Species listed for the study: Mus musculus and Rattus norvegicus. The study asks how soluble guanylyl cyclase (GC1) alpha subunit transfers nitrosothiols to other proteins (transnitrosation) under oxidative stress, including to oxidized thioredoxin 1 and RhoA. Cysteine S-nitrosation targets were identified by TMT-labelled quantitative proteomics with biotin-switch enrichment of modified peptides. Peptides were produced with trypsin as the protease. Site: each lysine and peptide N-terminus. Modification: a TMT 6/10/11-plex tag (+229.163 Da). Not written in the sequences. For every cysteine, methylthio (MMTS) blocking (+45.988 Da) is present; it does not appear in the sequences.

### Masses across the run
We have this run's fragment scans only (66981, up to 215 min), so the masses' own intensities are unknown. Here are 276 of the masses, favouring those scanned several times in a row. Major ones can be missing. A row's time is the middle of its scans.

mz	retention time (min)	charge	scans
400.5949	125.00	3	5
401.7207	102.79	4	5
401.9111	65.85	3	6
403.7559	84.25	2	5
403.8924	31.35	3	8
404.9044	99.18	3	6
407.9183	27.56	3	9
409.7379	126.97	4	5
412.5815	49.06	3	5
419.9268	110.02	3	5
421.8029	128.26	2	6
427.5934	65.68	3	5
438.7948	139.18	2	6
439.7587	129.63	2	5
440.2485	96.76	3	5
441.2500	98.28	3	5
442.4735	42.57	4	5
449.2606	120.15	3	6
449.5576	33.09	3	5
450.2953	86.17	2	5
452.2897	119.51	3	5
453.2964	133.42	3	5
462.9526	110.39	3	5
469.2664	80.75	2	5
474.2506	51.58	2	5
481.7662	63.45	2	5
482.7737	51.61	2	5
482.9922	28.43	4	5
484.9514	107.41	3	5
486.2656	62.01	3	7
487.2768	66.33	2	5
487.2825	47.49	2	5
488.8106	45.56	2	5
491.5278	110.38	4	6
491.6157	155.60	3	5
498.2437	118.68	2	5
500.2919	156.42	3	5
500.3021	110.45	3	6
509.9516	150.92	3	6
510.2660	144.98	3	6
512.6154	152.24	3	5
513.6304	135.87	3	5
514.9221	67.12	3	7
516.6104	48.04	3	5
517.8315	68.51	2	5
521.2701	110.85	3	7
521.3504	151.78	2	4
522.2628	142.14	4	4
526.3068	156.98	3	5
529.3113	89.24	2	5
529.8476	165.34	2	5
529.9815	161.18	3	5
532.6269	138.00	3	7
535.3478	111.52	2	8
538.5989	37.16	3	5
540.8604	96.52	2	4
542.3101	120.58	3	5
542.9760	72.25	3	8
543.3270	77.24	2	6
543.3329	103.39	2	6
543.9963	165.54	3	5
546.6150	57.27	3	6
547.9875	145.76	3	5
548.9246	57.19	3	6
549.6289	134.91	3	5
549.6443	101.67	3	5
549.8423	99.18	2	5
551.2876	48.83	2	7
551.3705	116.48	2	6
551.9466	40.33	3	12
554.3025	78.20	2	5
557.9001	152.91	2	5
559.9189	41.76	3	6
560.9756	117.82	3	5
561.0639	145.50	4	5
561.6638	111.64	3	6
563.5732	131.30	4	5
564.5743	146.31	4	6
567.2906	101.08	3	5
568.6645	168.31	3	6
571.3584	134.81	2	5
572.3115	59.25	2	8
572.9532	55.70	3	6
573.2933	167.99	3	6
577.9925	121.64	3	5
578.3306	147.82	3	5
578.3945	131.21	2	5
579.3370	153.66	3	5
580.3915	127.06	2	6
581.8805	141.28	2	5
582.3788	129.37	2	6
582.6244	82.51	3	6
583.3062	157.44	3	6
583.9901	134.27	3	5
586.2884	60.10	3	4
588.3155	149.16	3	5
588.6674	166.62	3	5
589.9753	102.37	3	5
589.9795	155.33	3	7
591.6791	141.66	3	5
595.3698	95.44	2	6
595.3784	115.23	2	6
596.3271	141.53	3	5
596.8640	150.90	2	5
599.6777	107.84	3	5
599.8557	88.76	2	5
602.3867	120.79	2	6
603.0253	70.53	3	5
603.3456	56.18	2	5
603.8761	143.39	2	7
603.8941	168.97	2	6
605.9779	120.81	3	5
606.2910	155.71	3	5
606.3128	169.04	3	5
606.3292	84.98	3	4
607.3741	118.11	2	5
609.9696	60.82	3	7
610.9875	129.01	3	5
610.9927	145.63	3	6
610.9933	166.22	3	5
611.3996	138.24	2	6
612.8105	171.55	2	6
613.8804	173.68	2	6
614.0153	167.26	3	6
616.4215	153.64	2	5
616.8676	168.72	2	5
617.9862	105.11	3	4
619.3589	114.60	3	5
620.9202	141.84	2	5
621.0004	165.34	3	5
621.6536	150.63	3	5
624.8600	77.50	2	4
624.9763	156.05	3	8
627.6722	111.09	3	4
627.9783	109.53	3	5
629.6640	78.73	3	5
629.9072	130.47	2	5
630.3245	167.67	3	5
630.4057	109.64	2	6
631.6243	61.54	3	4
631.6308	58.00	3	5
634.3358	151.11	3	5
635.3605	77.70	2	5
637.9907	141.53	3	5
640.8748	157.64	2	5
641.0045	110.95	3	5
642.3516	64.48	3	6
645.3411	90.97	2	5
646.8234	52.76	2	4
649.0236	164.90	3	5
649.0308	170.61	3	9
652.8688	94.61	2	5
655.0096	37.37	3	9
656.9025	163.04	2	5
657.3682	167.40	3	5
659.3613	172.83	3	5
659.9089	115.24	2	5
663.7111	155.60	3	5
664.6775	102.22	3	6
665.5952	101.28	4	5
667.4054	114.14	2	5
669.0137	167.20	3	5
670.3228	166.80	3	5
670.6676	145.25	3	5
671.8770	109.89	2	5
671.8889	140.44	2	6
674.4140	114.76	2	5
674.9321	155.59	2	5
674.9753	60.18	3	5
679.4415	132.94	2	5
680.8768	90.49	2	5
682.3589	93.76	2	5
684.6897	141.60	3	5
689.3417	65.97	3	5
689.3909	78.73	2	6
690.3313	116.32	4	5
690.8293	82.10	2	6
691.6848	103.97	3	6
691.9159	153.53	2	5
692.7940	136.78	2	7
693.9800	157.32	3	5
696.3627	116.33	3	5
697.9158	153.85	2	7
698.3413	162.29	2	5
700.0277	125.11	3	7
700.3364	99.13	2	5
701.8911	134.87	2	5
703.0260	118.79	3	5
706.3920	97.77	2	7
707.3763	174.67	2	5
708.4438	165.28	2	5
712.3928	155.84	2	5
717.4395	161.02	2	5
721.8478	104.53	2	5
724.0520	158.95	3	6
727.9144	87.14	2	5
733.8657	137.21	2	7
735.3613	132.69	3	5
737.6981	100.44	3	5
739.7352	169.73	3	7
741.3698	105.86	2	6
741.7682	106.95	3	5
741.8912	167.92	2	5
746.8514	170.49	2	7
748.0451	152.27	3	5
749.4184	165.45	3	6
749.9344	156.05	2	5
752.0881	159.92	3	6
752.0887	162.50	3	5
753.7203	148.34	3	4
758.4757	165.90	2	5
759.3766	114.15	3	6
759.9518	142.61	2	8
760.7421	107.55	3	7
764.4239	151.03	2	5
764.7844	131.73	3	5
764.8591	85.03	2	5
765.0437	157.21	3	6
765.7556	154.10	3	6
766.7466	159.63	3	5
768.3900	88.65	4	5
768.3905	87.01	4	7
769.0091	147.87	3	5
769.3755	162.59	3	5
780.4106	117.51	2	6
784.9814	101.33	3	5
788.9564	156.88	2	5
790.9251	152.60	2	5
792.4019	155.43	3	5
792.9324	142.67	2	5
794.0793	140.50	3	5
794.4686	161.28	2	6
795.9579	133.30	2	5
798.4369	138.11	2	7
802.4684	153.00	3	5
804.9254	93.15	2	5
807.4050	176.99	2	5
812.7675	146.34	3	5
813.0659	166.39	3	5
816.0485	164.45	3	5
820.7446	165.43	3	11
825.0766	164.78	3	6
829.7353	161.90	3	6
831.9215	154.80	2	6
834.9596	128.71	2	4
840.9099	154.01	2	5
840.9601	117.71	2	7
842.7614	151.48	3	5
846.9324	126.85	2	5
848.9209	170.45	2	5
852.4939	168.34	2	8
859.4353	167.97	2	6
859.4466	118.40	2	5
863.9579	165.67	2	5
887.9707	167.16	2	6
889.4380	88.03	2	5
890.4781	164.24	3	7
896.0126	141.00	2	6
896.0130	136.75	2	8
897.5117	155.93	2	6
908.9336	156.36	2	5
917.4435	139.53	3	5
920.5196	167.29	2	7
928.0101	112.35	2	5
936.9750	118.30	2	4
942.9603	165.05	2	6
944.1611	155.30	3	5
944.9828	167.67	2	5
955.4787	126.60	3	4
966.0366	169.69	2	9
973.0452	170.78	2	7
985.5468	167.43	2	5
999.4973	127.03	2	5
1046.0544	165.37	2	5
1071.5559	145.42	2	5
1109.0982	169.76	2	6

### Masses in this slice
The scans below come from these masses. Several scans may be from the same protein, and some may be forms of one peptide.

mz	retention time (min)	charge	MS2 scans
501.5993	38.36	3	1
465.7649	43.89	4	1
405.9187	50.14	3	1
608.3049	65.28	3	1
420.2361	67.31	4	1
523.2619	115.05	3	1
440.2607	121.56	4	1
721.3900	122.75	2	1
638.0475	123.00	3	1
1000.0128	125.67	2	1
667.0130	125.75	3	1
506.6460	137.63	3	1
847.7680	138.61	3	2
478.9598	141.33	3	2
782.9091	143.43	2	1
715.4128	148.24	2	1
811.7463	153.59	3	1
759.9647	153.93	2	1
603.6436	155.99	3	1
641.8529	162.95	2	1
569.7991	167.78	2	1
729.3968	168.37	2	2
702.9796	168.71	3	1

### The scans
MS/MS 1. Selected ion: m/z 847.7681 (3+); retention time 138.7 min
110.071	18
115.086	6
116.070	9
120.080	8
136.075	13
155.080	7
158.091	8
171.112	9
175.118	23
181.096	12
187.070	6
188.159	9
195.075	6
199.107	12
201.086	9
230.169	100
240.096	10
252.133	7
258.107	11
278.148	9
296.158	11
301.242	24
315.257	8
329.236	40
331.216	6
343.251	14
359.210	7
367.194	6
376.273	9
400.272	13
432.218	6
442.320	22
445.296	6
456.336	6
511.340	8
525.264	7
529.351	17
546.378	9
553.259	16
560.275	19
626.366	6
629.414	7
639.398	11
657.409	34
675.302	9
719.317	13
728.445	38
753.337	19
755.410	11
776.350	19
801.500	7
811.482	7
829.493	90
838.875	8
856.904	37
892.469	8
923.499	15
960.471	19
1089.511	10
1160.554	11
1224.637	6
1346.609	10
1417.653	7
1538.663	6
What each peak is:
ion	m/z
y1	175.118
y3	432.218
y4	560.275
y5	675.302
y6	776.350
y8	960.471
y9	1089.511
y10	1160.554
y12	1346.609
y13	1417.653
y16²⁺	856.904
b1	329.236
b2	442.320
b3	529.351
b4	657.409
b5	728.445
b6	829.493
y1-NH3	158.091
b3-H2O	511.340
b4-H2O	639.398
b6-H2O	811.482
a1	301.242
a4	629.414
a6	801.500
internal TP-CO	171.112
internal TP-H2O	181.096
internal GE	187.070
internal TP	199.107
internal EA	201.086
internal QE-H2O	240.096
internal QE	258.107
internal TPP-H2O	278.148
internal TPP	296.158
internal ATPP	367.194
internal PPTAGE	553.259
whole tag	230.169
Peptide matches:
1. VLSQATPPTAGEAELATDQQER (almost certain, 99%)
From: Hsp70-binding protein 1 (Hspbp1, Q6IMX7, Rattus norvegicus)

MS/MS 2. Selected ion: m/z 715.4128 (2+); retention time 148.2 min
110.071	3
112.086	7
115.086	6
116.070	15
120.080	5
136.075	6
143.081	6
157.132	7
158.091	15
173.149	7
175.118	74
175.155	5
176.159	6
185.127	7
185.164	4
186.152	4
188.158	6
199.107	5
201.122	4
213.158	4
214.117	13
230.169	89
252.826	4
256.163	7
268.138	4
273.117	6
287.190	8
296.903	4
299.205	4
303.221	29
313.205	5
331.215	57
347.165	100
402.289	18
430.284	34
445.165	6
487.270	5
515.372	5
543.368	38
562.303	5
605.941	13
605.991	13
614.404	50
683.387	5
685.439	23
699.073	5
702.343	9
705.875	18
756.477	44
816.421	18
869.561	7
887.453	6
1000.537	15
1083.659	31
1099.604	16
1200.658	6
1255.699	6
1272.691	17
What each peak is:
ion	m/z
y1	175.118
y3	347.165
y8	816.421
y9	887.453
y10	1000.537
y11	1099.604
b1	331.215
b2	430.284
b3	543.368
b4	614.404
b5	685.439
b6	756.477
b7	869.561
b9	1083.659
b11	1255.699
y1-NH3	158.091
y2-NH3	273.117
y4-NH3	445.165
a1	303.221
a2	402.289
a3	515.372
internal AA-CO	115.086
internal AA	143.081
internal LA-CO	157.132
internal LA	185.127
internal VL-CO	185.164
internal VL	213.158
internal AAA	214.117
internal LAA	256.163
immonium R-NH3	112.086
whole tag	230.169
Peptide matches:
1. TVLAAAIVDGDR (almost certain, 99%)
From: Serine/threonine-protein kinase MRCK beta (Cdc42bpb, Q7TT49, Rattus norvegicus)

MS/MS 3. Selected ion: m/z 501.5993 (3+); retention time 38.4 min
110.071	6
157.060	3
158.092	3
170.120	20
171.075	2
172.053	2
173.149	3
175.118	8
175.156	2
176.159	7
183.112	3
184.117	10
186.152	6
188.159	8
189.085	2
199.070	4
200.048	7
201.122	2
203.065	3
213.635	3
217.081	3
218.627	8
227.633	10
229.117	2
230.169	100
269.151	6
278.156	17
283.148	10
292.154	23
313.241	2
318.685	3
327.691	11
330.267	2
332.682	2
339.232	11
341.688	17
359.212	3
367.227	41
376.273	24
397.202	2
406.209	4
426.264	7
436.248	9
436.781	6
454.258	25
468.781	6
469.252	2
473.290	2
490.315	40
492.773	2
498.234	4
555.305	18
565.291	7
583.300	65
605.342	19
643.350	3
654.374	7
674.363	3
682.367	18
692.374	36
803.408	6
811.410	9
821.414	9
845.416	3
What each peak is:
ion	m/z
y1	376.273
y2	490.315
y3	605.342
y4	692.374
y5	821.414
b1	367.227
b1²⁺	184.117
b2	454.258
b2²⁺	227.633
b3	583.300
b3²⁺	292.154
b4	682.367
b4²⁺	341.688
b5	811.410
b5²⁺	406.209
y2-NH3	473.290
y4-H2O	674.363
y5-H2O	803.408
b2-H2O	436.248
b2-H2O²⁺	218.627
b3-H2O	565.291
b3-H2O²⁺	283.148
b4-H2O²⁺	332.682
b5-H2O²⁺	397.202
b7-H2O²⁺	498.234
a1	339.232
a2	426.264
a3	555.305
a4	654.374
internal SE-CO	189.085
internal SE-H2O	199.070
internal EV-CO	201.122
internal SD	203.065
internal SE	217.081
internal EV	229.117
immonium H	110.071
whole tag	230.169
Peptide matches:
1. HSEVESDNK (almost certain, 99%)
From: Cell growth-regulating nucleolar protein (Lyar, Q6AYK5, Rattus norvegicus)

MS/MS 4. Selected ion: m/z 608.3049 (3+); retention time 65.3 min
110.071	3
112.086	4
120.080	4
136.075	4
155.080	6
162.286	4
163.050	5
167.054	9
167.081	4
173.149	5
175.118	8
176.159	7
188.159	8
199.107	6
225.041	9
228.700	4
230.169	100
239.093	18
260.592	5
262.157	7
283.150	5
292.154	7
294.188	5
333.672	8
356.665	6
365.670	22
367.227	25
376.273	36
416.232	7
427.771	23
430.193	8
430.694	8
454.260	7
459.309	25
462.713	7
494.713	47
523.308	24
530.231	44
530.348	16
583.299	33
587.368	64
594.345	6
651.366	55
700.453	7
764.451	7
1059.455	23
What each peak is:
ion	m/z
y1	376.273
y2	523.308
y2²⁺	262.157
y3	594.345
y4	651.366
y5	764.451
b1	367.227
b2	454.260
b3	583.299
b3²⁺	292.154
b4²⁺	365.670
b5²⁺	430.193
b6²⁺	494.713
b7	1059.455
b7²⁺	530.231
y2-CH4SO	459.309
y3-CH4SO	530.348
y4-CH4SO	587.368
y5-CH4SO	700.453
b3-H2O²⁺	283.150
b4-H2O²⁺	356.665
immonium H	110.071
whole tag	230.169
b5²⁺ 13C	430.694
Peptide matches:
1. HSEM[+15.9949]EEAIGAM[+15.9949]K (almost certain, 99%)
From: Serine/threonine-protein kinase MRCK beta (Cdc42bpb, Q7TT49, Rattus norvegicus)

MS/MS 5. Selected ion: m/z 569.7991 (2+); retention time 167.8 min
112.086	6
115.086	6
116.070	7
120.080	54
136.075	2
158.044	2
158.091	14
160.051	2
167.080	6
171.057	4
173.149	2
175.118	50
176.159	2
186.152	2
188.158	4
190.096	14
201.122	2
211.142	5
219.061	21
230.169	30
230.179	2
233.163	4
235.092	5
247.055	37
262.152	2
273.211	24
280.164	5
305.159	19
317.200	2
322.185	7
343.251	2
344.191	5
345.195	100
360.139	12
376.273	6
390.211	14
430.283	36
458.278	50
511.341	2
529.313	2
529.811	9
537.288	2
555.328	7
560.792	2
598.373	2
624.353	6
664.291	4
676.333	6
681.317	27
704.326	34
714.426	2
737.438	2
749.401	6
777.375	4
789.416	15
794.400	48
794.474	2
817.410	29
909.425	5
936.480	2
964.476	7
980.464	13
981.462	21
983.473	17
What each peak is:
ion	m/z
y1	175.118
y2	322.185
y5	681.317
y6	794.400
b1	345.195
b2	458.278
b3	555.328
b4	704.326
b5	817.410
b6	964.476
y1-NH3	158.091
y2-NH3	305.159
y5-NH3	664.291
y6-NH3	777.375
a1	317.200
a2	430.283
a4	676.333
a5	789.416
a6	936.480
precursor-H2O²⁺	560.792
internal IP	211.142
internal PC-CO	219.061
internal PC	247.055
internal IPC	360.139
immonium R-NH3	112.086
immonium F	120.080
whole tag	230.169
Peptide matches:
1. DIPCIFR (almost certain, 99%)
From: Serine/threonine-protein kinase MRCK beta (Cdc42bpb, Q7TT49, Rattus norvegicus) (or a close relative)

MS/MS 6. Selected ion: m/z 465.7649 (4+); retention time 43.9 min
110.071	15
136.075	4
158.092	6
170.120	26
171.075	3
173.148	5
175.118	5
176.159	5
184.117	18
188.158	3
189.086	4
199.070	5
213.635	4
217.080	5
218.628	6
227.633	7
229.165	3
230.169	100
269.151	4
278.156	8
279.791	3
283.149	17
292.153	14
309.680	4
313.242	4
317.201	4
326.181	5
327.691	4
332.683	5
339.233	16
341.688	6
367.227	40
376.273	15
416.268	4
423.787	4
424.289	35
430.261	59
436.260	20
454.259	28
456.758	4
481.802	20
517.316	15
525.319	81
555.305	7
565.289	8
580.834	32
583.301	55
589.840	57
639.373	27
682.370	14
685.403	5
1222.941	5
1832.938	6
Against scan 3, the neutral mass is about 357.25 Da heavier. Recurring here: scan 3's b1²⁺, b2, b2²⁺, b3, b3²⁺, b4, b4²⁺ and y1.
What each peak is:
ion	m/z
y1	376.273
y3²⁺	424.289
y4²⁺	481.802
y5²⁺	525.319
y6²⁺	589.840
y7²⁺	639.373
b1	367.227
b1²⁺	184.117
b2	454.259
b2²⁺	227.633
b3	583.301
b3²⁺	292.153
b4	682.370
b4²⁺	341.688
y6-H2O²⁺	580.834
b2-H2O²⁺	218.628
b3-H2O	565.289
b3-H2O²⁺	283.149
b4-H2O²⁺	332.683
a1	339.233
a3	555.305
internal SE-CO	189.086
internal SE-H2O	199.070
internal SE	217.080
immonium H	110.071
whole tag	230.169
Peptide matches:
1. HSEVESDNKK (almost certain, 99%)
From: Cell growth-regulating nucleolar protein (Lyar, Q6AYK5, Rattus norvegicus)

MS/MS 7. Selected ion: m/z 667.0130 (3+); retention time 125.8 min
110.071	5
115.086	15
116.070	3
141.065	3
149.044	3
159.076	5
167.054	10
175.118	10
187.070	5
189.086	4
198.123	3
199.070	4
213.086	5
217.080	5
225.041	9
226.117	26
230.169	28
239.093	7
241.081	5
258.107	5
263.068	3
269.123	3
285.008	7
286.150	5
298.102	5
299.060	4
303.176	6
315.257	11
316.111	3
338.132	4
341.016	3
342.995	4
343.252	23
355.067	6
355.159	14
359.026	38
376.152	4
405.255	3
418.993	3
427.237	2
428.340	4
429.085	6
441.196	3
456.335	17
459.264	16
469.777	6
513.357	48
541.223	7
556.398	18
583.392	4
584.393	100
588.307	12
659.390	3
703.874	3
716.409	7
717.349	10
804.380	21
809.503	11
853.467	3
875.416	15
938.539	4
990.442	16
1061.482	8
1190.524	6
What each peak is:
ion	m/z
y1	175.118
y2	303.176
y4	459.264
y5	588.307
y6	717.349
y7	804.380
y8	875.416
y9	990.442
y10	1061.482
y11	1190.524
b1	343.252
b2	456.335
b3	513.357
b4	584.393
b6	809.503
b7	938.539
y2-NH3	286.150
a1	315.257
a2	428.340
a4	556.398
internal AS-H2O	141.065
internal AS	159.076
internal AD	187.070
internal SE-CO	189.086
internal PQ-CO	198.123
internal SE-H2O	199.070
internal SE	217.080
internal PQ	226.117
internal QE	258.107
internal EAD-H2O	298.102
internal EAD	316.111
internal PQE	355.159
internal PQEAD	541.223
whole tag	230.169
Peptide matches:
1. LLGAPQEADASEEGVQR (almost certain, 99%)
From: Cystatin-C (Cst3, P14841, Rattus norvegicus)

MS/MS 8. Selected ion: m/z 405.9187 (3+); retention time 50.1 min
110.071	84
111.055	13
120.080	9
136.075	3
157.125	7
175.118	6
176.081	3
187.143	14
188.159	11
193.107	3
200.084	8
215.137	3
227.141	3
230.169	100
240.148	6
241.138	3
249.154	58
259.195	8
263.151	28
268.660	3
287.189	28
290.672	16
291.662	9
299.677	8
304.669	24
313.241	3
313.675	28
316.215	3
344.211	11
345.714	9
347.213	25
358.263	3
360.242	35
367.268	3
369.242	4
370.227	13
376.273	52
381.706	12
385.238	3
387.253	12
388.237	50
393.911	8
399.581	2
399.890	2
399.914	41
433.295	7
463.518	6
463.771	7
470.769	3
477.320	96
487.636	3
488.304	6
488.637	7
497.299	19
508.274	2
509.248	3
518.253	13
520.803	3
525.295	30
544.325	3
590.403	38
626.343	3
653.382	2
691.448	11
What each peak is:
ion	m/z
y1	376.273
y2	477.320
y3	590.403
y4	691.448
b1	287.189
b2	388.237
b3	525.295
b3²⁺	263.151
b4	626.343
b4²⁺	313.675
y1-H2O	358.263
b2-H2O	370.227
b4-H2O²⁺	304.669
a1	259.195
a2	360.242
a3	497.299
precursor-H2O³⁺	399.914
internal TL-CO	187.143
internal TL	215.137
immonium H	110.071
whole tag	230.169
Peptide matches:
1. GTHTLTK (almost certain, 99%)
From: Cystatin-C (Cst3, P14841, Rattus norvegicus)

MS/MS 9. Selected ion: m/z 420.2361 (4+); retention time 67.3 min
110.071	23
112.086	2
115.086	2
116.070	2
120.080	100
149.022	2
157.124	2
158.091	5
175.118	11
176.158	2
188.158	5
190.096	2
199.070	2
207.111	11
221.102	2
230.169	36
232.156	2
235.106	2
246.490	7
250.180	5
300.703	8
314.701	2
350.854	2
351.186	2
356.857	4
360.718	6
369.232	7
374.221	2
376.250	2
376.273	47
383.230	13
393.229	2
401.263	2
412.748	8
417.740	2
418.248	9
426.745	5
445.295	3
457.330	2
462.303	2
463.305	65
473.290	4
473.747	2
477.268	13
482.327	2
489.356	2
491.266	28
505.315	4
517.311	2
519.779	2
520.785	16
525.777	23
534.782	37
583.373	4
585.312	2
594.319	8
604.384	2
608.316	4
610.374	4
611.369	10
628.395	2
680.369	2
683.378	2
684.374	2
What each peak is:
ion	m/z
y1	376.273
y2	463.305
y2²⁺	232.156
y3	610.374
b2²⁺	250.180
b3	628.395
b3²⁺	314.701
b4²⁺	383.230
b5²⁺	426.745
b6²⁺	491.266
b7²⁺	534.782
b7³⁺	356.857
b8²⁺	608.316
y2-H2O	445.295
b2-NH3	482.327
b3-NH3	611.369
b4-H2O²⁺	374.221
b5-H2O²⁺	417.740
internal SF-CO	207.111
internal SF	235.106
immonium H	110.071
immonium R-NH3	112.086
immonium F	120.080
whole tag	230.169
Peptide matches:
1. LREHSESFSK (almost certain, 99%)
From: Serine/threonine-protein kinase MRCK beta (Cdc42bpb, Q7TT49, Rattus norvegicus)

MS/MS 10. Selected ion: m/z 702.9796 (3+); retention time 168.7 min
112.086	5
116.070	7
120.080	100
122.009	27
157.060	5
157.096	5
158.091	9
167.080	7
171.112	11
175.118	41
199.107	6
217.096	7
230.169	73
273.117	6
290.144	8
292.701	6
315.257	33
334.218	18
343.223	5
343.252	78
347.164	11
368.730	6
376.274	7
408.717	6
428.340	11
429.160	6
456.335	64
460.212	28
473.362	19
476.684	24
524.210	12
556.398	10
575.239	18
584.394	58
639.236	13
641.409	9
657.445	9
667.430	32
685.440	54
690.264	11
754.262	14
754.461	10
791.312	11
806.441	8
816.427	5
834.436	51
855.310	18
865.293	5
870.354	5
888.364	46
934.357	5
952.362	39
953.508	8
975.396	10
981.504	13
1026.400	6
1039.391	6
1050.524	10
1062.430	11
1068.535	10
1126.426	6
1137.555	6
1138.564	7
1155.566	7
What each peak is:
ion	m/z
y1	175.118
y2	290.144
y4	524.210
y5	639.236
y6	754.262
y7	855.310
y8	952.362
y8²⁺	476.684
y9	1039.391
y10	1126.426
b1	343.252
b2	456.335
b3	584.394
b4	685.440
b5	834.436
b6	981.504
b7	1068.535
b8	1155.566
y1-NH3	158.091
y2-NH3	273.117
y4-CH4SO	460.212
y5-CH4SO	575.239
y6-CH4SO	690.264
y7-CH4SO	791.312
y8-CH4SO	888.364
y8-H2O	934.357
y9-CH4SO	975.396
y10-CH4SO	1062.430
b4-H2O	667.430
b5-H2O	816.427
b7-H2O	1050.524
b8-H2O	1137.555
a1	315.257
a2	428.340
a3	556.398
a4	657.445
a5	806.441
a6	953.508
internal PT-CO	171.112
internal PT	199.107
internal PTDD	429.160
immonium R-NH3	112.086
immonium F	120.080
whole tag	230.169
b8-H2O 13C	1138.564
Peptide matches:
1. LLQTCFSSPTDDSM[+15.9949]DR (almost certain, 99%)
From: Hsp70-binding protein 1 (Hspbp1, Q6IMX7, Rattus norvegicus)

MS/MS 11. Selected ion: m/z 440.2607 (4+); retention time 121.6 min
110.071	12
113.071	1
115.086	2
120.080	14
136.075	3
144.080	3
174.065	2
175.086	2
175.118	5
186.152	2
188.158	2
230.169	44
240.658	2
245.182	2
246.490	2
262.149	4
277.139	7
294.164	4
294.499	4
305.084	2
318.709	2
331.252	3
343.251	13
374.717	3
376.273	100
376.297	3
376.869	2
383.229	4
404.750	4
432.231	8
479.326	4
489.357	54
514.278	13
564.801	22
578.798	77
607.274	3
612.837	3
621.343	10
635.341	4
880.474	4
What each peak is:
ion	m/z
y1	376.273
y2	489.357
y2²⁺	245.182
b1	343.251
b2²⁺	240.658
b3²⁺	318.709
b4²⁺	383.229
b5	880.474
b5³⁺	294.164
b6²⁺	514.278
b7²⁺	578.798
b8²⁺	635.341
b4-NH3²⁺	374.717
b5-NH3²⁺	432.231
immonium H	110.071
immonium F	120.080
whole tag	230.169
Peptide matches:
1. LHREDFEILK (about even, 50%)
2. LHREDFEIIK (about even, 50%)
Leucine and isoleucine cannot be told apart here.
From: Serine/threonine-protein kinase MRCK beta (Cdc42bpb, Q7TT49, Rattus norvegicus) (or a close relative)

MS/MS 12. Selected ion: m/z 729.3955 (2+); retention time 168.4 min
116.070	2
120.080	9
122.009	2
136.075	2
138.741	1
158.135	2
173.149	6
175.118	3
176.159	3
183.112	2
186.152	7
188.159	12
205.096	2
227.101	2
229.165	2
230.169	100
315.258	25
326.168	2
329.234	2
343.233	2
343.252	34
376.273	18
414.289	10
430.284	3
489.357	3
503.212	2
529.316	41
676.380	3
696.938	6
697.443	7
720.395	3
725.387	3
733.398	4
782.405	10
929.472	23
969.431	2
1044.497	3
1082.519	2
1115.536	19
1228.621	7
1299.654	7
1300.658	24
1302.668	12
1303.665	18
What each peak is:
ion	m/z
y1	376.273
y2	489.357
y4	725.387
y5	782.405
y6	929.472
y7	1044.497
y8	1115.536
b1	343.252
b2	414.289
b3	529.316
b4	676.380
b5	733.398
b7	969.431
b8	1082.519
a1	315.258
precursor-H2O²⁺	720.395
internal FG	205.096
immonium F	120.080
whole tag	230.169
Peptide matches:
1. LADFGSCLK (almost certain, 99%)
From: Serine/threonine-protein kinase MRCK beta (Cdc42bpb, Q7TT49, Rattus norvegicus) (or a close relative)

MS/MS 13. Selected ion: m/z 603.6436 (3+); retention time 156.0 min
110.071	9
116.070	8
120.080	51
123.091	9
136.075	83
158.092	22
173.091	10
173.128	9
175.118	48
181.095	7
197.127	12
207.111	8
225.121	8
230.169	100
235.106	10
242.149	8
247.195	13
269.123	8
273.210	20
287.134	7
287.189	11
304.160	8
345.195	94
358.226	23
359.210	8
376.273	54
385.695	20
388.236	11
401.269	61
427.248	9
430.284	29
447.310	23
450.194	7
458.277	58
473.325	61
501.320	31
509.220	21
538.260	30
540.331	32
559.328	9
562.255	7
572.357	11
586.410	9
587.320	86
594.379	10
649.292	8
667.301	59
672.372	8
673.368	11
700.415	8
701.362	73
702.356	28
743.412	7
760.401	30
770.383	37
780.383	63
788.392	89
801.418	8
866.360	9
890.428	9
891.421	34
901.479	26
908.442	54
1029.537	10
What each peak is:
ion	m/z
y1	175.118
y2	304.160
y4	538.260
y5	667.301
y6	780.383
y7	908.442
b1	345.195
b2	458.277
b3	587.320
b4	701.362
b5	788.392
b6	901.479
b7	1029.537
y1-NH3	158.092
y2-NH3	287.134
y3-NH3	450.194
y5-H2O	649.292
y7-H2O	890.428
y7-NH3	891.421
b5-H2O	770.383
a2	430.284
a3	559.328
a4	673.368
a5	760.401
internal AY-CO	207.111
internal AY	235.106
internal LQ	242.149
immonium Y	136.075
whole tag	230.169
Peptide matches:
1. DLENSLQIEAYER (almost certain, 99%)
From: Serine/threonine-protein kinase MRCK beta (Cdc42bpb, Q7TT49, Rattus norvegicus)

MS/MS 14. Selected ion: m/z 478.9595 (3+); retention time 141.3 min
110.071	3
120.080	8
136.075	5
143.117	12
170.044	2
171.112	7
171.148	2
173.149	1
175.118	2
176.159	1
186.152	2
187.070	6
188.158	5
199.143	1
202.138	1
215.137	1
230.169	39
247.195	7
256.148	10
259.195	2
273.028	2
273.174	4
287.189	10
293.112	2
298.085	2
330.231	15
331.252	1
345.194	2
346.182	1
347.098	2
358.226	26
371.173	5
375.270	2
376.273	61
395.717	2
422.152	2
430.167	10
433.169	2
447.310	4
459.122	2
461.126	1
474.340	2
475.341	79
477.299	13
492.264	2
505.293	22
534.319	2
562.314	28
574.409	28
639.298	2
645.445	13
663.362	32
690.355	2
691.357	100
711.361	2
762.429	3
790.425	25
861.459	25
What each peak is:
ion	m/z
y1	376.273
y2	475.341
y3	574.409
y4	645.445
b1	287.189
b2	358.226
b3	505.293
b4	562.314
b5	691.357
b6	790.425
b7	861.459
a1	259.195
a2	330.231
a3	477.299
a4	534.319
a5	663.362
a6	762.429
internal VA-CO	143.117
internal VA	171.112
internal VV-CO	171.148
internal GE	187.070
internal VV	199.143
immonium F	120.080
whole tag	230.169
Peptide matches:
1. GAFGEVAVVK (almost certain, 99%)
From: Serine/threonine-protein kinase MRCK beta (Cdc42bpb, Q7TT49, Rattus norvegicus) (or a close relative)

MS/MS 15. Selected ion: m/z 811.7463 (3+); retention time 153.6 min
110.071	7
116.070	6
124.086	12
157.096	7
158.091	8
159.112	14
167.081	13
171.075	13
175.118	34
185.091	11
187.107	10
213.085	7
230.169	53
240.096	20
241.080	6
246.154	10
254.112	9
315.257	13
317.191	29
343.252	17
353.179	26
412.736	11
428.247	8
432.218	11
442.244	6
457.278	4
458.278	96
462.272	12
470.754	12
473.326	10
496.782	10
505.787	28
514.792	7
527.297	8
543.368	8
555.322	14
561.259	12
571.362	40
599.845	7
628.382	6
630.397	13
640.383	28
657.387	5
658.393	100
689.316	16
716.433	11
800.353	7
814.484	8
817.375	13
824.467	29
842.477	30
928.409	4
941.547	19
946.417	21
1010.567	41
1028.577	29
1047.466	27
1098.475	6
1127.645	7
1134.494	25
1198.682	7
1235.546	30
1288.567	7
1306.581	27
What each peak is:
ion	m/z
y1	175.118
y2	246.154
y3	317.191
y4	432.218
y5	561.259
y6	689.316
y7	817.375
y8	946.417
y9	1047.466
y10	1134.494
y11	1235.546
y12	1306.581
b1	343.252
b2	458.278
b3	571.362
b4	658.393
b6	842.477
b7	941.547
b8	1028.577
b9	1127.645
b10	1198.682
y1-NH3	158.091
y7-NH3	800.353
y8-H2O	928.409
y12-H2O	1288.567
b4-H2O	640.383
b6-H2O	824.467
b8-H2O	1010.567
a1	315.257
a3	543.368
a4	630.397
a6	814.484
internal SP-CO	157.096
internal SV-CO	159.112
internal SP-H2O	167.081
internal SP	185.091
internal SV	187.107
whole tag	230.169
Peptide matches:
1. LDLSPSVSVATSTEQQEDAAR (almost certain, 99%)
From: Serine/threonine-protein kinase MRCK beta (Cdc42bpb, Q7TT49, Rattus norvegicus)

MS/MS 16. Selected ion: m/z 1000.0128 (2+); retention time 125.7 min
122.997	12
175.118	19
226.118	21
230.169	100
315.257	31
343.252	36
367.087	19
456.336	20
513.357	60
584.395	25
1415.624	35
Same neutral mass as scan 7, at another charge and at about the same time. Recurring here: that scan's b1, b2, b3, b4 and y1.
What each peak is:
ion	m/z
y1	175.118
y13	1415.624
b1	343.252
b2	456.336
b3	513.357
b4	584.395
a1	315.257
internal PQ	226.118
whole tag	230.169
Peptide matches:
1. LLGAPQEADASEEGVQR (highly likely, 90%)
From: Cystatin-C (Cst3, P14841, Rattus norvegicus)

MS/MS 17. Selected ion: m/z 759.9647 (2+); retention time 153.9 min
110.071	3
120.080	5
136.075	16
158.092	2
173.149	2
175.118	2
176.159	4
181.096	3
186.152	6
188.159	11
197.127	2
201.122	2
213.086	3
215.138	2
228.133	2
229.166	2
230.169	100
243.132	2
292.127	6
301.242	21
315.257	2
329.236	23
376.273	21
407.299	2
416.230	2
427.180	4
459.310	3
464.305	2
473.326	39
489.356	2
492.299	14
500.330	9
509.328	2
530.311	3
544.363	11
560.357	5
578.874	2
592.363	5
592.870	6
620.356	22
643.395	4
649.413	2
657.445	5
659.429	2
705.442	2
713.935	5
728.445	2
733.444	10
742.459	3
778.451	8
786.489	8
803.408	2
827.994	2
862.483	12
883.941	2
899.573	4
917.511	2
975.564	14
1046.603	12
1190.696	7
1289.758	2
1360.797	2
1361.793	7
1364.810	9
What each peak is:
ion	m/z
y1	376.273
y2	473.326
y3	544.363
y4	657.445
y5	786.489
y6	899.573
y8	1190.696
b1	329.236
b2	492.299
b3	620.356
b4	733.444
b5	862.483
b6	975.564
b7	1046.603
a1	301.242
a2	464.305
a3	592.363
a4	705.442
internal IE-CO	215.138
internal IE	243.132
internal YQ	292.127
immonium Y	136.075
whole tag	230.169
Peptide matches:
1. VYQIELAPK (almost certain, 99%)
From: Serine/threonine-protein kinase MRCK beta (Cdc42bpb, Q7TT49, Rattus norvegicus)

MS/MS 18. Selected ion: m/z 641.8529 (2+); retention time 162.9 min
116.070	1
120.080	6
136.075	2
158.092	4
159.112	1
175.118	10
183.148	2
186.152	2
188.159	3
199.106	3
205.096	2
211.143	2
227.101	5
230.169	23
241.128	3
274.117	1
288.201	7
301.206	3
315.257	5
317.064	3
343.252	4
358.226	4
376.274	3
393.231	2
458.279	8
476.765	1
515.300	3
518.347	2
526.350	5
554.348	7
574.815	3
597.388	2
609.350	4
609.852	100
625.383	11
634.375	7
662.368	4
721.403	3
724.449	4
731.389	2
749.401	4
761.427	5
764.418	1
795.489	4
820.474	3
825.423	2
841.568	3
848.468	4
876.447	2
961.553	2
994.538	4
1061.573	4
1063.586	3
What each peak is:
ion	m/z
y1	175.118
y7	825.423
b1	343.252
b2	458.279
b3	515.300
b4	662.368
b5	749.401
b6	848.468
b7	961.553
y1-NH3	158.092
y7-CH4SO	761.427
y8-CH4SO	876.447
b5-H2O	731.389
a1	315.257
a4	634.375
a5	721.403
a6	820.474
precursor-CH4SO²⁺	609.852
immonium F	120.080
whole tag	230.169
Peptide matches:
1. LDGFSVLM[+15.9949]R (almost certain, 99%)
From: Hsp70-binding protein 1 (Hspbp1, Q6IMX7, Rattus norvegicus)

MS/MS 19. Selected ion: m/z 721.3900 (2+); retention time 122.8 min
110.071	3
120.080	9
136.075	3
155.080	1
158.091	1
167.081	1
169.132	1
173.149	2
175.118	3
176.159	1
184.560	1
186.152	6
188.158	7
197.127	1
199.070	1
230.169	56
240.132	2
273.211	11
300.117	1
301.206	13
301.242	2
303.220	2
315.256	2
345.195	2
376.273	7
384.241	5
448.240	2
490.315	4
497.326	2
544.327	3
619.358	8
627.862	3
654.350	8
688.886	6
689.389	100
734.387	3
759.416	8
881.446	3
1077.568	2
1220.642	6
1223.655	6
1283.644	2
What each peak is:
ion	m/z
y1	376.273
y2	490.315
y3	619.358
y4	734.387
y5	881.446
b1	301.206
b2	448.240
y7-CH4SO	1077.568
b2-CH4SO	384.241
b3-CH4SO	497.326
b5-CH4SO	759.416
a1	273.211
precursor-CH4SO²⁺	689.389
immonium F	120.080
whole tag	230.169
Peptide matches:
1. AM[+15.9949]LFDENK (almost certain, 99%)
From: Serine/threonine-protein kinase MRCK beta (Cdc42bpb, Q7TT49, Rattus norvegicus)

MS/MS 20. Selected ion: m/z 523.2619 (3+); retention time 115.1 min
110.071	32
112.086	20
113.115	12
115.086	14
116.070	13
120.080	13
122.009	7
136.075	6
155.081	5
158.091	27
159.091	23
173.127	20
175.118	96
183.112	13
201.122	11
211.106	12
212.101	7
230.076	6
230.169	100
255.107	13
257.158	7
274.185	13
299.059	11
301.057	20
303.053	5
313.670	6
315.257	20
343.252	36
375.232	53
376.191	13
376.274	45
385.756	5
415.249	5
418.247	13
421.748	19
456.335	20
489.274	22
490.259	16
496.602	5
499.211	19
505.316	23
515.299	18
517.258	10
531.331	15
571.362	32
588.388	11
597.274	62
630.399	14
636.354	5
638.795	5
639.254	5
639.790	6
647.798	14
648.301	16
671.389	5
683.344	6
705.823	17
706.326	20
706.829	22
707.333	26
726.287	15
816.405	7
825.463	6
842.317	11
What each peak is:
ion	m/z
y1	175.118
y2	274.185
y3	375.232
y4	490.259
y5	639.254
y6	726.287
y8²⁺	499.211
b1	343.252
b2	456.335
b3	571.362
b5²⁺	421.748
b8²⁺	597.274
b9²⁺	647.798
y1-NH3	158.091
y2-NH3	257.158
b5-NH3	825.463
b9-H2O²⁺	638.795
a1	315.257
precursor-H2O³⁺	517.258
internal TV-CO	173.127
internal TV-H2O	183.112
internal TV	201.122
immonium R-NH3	112.086
whole tag	230.169
b9²⁺ 13C	648.301
Peptide matches:
1. LLDRDSCDTVR (almost certain, 99%)
From: Hsp70-binding protein 1 (Hspbp1, Q6IMX7, Rattus norvegicus)

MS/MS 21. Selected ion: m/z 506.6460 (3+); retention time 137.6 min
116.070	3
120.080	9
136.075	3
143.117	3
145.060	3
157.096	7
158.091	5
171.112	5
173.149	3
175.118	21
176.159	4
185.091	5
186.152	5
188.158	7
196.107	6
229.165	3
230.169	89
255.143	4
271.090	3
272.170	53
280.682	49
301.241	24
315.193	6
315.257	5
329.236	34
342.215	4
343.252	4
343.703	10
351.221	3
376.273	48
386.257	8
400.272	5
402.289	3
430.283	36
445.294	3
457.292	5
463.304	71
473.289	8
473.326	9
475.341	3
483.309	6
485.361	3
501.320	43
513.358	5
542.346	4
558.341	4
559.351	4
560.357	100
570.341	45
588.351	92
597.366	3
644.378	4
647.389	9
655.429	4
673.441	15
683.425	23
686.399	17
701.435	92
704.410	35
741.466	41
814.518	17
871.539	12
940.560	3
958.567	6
What each peak is:
ion	m/z
y1	376.273
y2	463.304
y3	560.357
y3²⁺	280.682
y4	647.389
y5	704.410
b1	329.236
b2	430.283
b3	501.320
b4	588.351
b5	701.435
b6	814.518
b7	871.539
b8	958.567
y2-H2O	445.294
y3-H2O	542.346
y3-NH3²⁺	272.170
y4-H2O²⁺	315.193
y5-H2O	686.399
y5-H2O²⁺	343.703
b3-H2O	483.309
b4-H2O	570.341
b5-H2O	683.425
b8-H2O	940.560
a1	301.241
a2	402.289
a3	473.326
a5	673.441
internal LG-CO	143.117
internal GS	145.060
internal SP-CO	157.096
internal LG	171.112
internal SP	185.091
whole tag	230.169
Peptide matches:
1. VTASLLGSPSK (almost certain, 99%)
From: Serine/threonine-protein kinase MRCK beta (Cdc42bpb, Q7TT49, Rattus norvegicus)

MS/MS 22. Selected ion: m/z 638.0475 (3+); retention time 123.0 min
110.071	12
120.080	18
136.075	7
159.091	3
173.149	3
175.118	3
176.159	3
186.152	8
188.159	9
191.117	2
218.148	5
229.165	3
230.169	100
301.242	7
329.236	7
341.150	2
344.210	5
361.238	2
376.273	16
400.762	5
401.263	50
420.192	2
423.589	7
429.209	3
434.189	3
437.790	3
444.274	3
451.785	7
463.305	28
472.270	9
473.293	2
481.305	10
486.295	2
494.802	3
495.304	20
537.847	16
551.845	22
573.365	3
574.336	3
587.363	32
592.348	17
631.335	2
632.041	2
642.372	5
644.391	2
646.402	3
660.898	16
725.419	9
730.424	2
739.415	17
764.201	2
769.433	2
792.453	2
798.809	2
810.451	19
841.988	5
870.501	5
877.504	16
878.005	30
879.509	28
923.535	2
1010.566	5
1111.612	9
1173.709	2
What each peak is:
ion	m/z
y1	376.273
y2	463.305
y3	592.348
y4	739.415
y5	810.451
y6	923.535
y7	1010.566
y8	1111.612
y10²⁺	792.453
b1	329.236
b3²⁺	401.263
b4²⁺	451.785
b5²⁺	495.304
b6²⁺	551.845
b7	1173.709
b7²⁺	587.363
b8²⁺	660.898
b9²⁺	725.419
y3-H2O	574.336
b5-H2O²⁺	486.295
a1	301.242
precursor-H2O³⁺	632.041
internal KD	473.293
immonium F	120.080
whole tag	230.169
Peptide matches:
1. VKDTSLAFESK (almost certain, 99%)
From: Serine/threonine-protein kinase MRCK beta (Cdc42bpb, Q7TT49, Rattus norvegicus)

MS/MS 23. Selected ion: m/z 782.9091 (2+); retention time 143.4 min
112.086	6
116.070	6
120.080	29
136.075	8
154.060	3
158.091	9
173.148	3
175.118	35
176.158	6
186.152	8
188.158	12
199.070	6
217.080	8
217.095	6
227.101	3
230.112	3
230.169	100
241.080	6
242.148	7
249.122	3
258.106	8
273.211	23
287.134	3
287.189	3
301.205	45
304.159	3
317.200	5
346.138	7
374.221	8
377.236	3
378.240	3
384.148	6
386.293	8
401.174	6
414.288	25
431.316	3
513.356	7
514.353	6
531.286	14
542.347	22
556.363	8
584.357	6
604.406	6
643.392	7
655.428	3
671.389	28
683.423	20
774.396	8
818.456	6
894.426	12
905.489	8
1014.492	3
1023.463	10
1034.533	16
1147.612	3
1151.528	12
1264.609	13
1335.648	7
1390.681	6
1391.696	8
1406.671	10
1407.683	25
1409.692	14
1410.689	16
What each peak is:
ion	m/z
y1	175.118
y2	304.159
y4	531.286
y7	894.426
y8	1023.463
y9	1151.528
y10	1264.609
b1	301.205
b2	414.288
b3	542.347
b4	671.389
b5	818.456
b6	905.489
b7	1034.533
b8	1147.612
y1-NH3	158.091
y2-NH3	287.134
y3-NH3	401.174
a1	273.211
a2	386.293
a3	514.353
a4	643.392
precursor-NH3²⁺	774.396
internal SE-H2O	199.070
internal SE	217.080
internal QE-CO	230.112
internal LQ	242.148
internal QE	258.106
immonium R-NH3	112.086
immonium F	120.080
whole tag	230.169
Peptide matches:
1. ALQEFSELNER (almost certain, 99%)
From: Serine/threonine-protein kinase MRCK beta (Cdc42bpb, Q7TT49, Rattus norvegicus)

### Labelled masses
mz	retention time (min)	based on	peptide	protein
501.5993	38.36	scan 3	HSEVESDNK	Lyar
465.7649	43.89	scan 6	HSEVESDNKK	Lyar
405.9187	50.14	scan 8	GTHTLTK	Cst3
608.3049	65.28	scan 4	HSEM[+15.9949]EEAIGAM[+15.9949]K	Cdc42bpb
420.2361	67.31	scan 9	LREHSESFSK	Cdc42bpb
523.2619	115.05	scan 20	LLDRDSCDTVR	Hspbp1
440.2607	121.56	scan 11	LHREDFEILK (I or L uncertain)	Cdc42bpb (or a close relative)
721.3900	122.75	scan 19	AM[+15.9949]LFDENK	Cdc42bpb
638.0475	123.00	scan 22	VKDTSLAFESK	Cdc42bpb
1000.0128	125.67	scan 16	LLGAPQEADASEEGVQR	Cst3
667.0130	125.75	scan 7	LLGAPQEADASEEGVQR	Cst3
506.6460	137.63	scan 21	VTASLLGSPSK	Cdc42bpb
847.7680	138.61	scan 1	VLSQATPPTAGEAELATDQQER	Hspbp1
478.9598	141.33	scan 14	GAFGEVAVVK	Cdc42bpb (or a close relative)
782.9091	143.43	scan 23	ALQEFSELNER	Cdc42bpb
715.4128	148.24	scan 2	TVLAAAIVDGDR	Cdc42bpb
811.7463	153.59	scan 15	LDLSPSVSVATSTEQQEDAAR	Cdc42bpb
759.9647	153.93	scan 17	VYQIELAPK	Cdc42bpb
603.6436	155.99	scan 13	DLENSLQIEAYER	Cdc42bpb
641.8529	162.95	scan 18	LDGFSVLM[+15.9949]R	Hspbp1
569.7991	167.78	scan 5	DIPCIFR	Cdc42bpb (or a close relative)
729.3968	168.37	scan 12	LADFGSCLK	Cdc42bpb (or a close relative)
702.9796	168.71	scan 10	LLQTCFSSPTDDSM[+15.9949]DR	Hspbp1

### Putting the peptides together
- Scans 1, 10, 18 and 20: 4 peptides of Hsp70-binding protein 1 (Hspbp1, Q6IMX7, Rattus norvegicus). These scans cover residues 97-118, 193-203, 227-235 and 342-357 of its 357 residues.
- Scans 2, 4, 5, 9, 11, 12, 13, 14, 15, 17, 19, 21, 22 and 23: 14 peptides of Serine/threonine-protein kinase MRCK beta (Cdc42bpb, Q7TT49, Rattus norvegicus). These scans cover residues 71-80, 85-94, 216-224, 433-445, 573-583, 646-655, 748-759, 767-774, 900-910, 981-1001, 1172-1189, 1243-1254 and 1282-1290 of its 1713 residues. 4 of the peptides could also come from a close relative.
- Scans 3 and 6: 2 peptides of Cell growth-regulating nucleolar protein (Lyar, Q6AYK5, Rattus norvegicus). These scans cover residues 282-291 of its 386 residues.
- Scans 7, 8 and 16: 2 peptides of Cystatin-C (Cst3, P14841, Rattus norvegicus). These scans cover residues 29-45 and 128-134 of its 140 residues.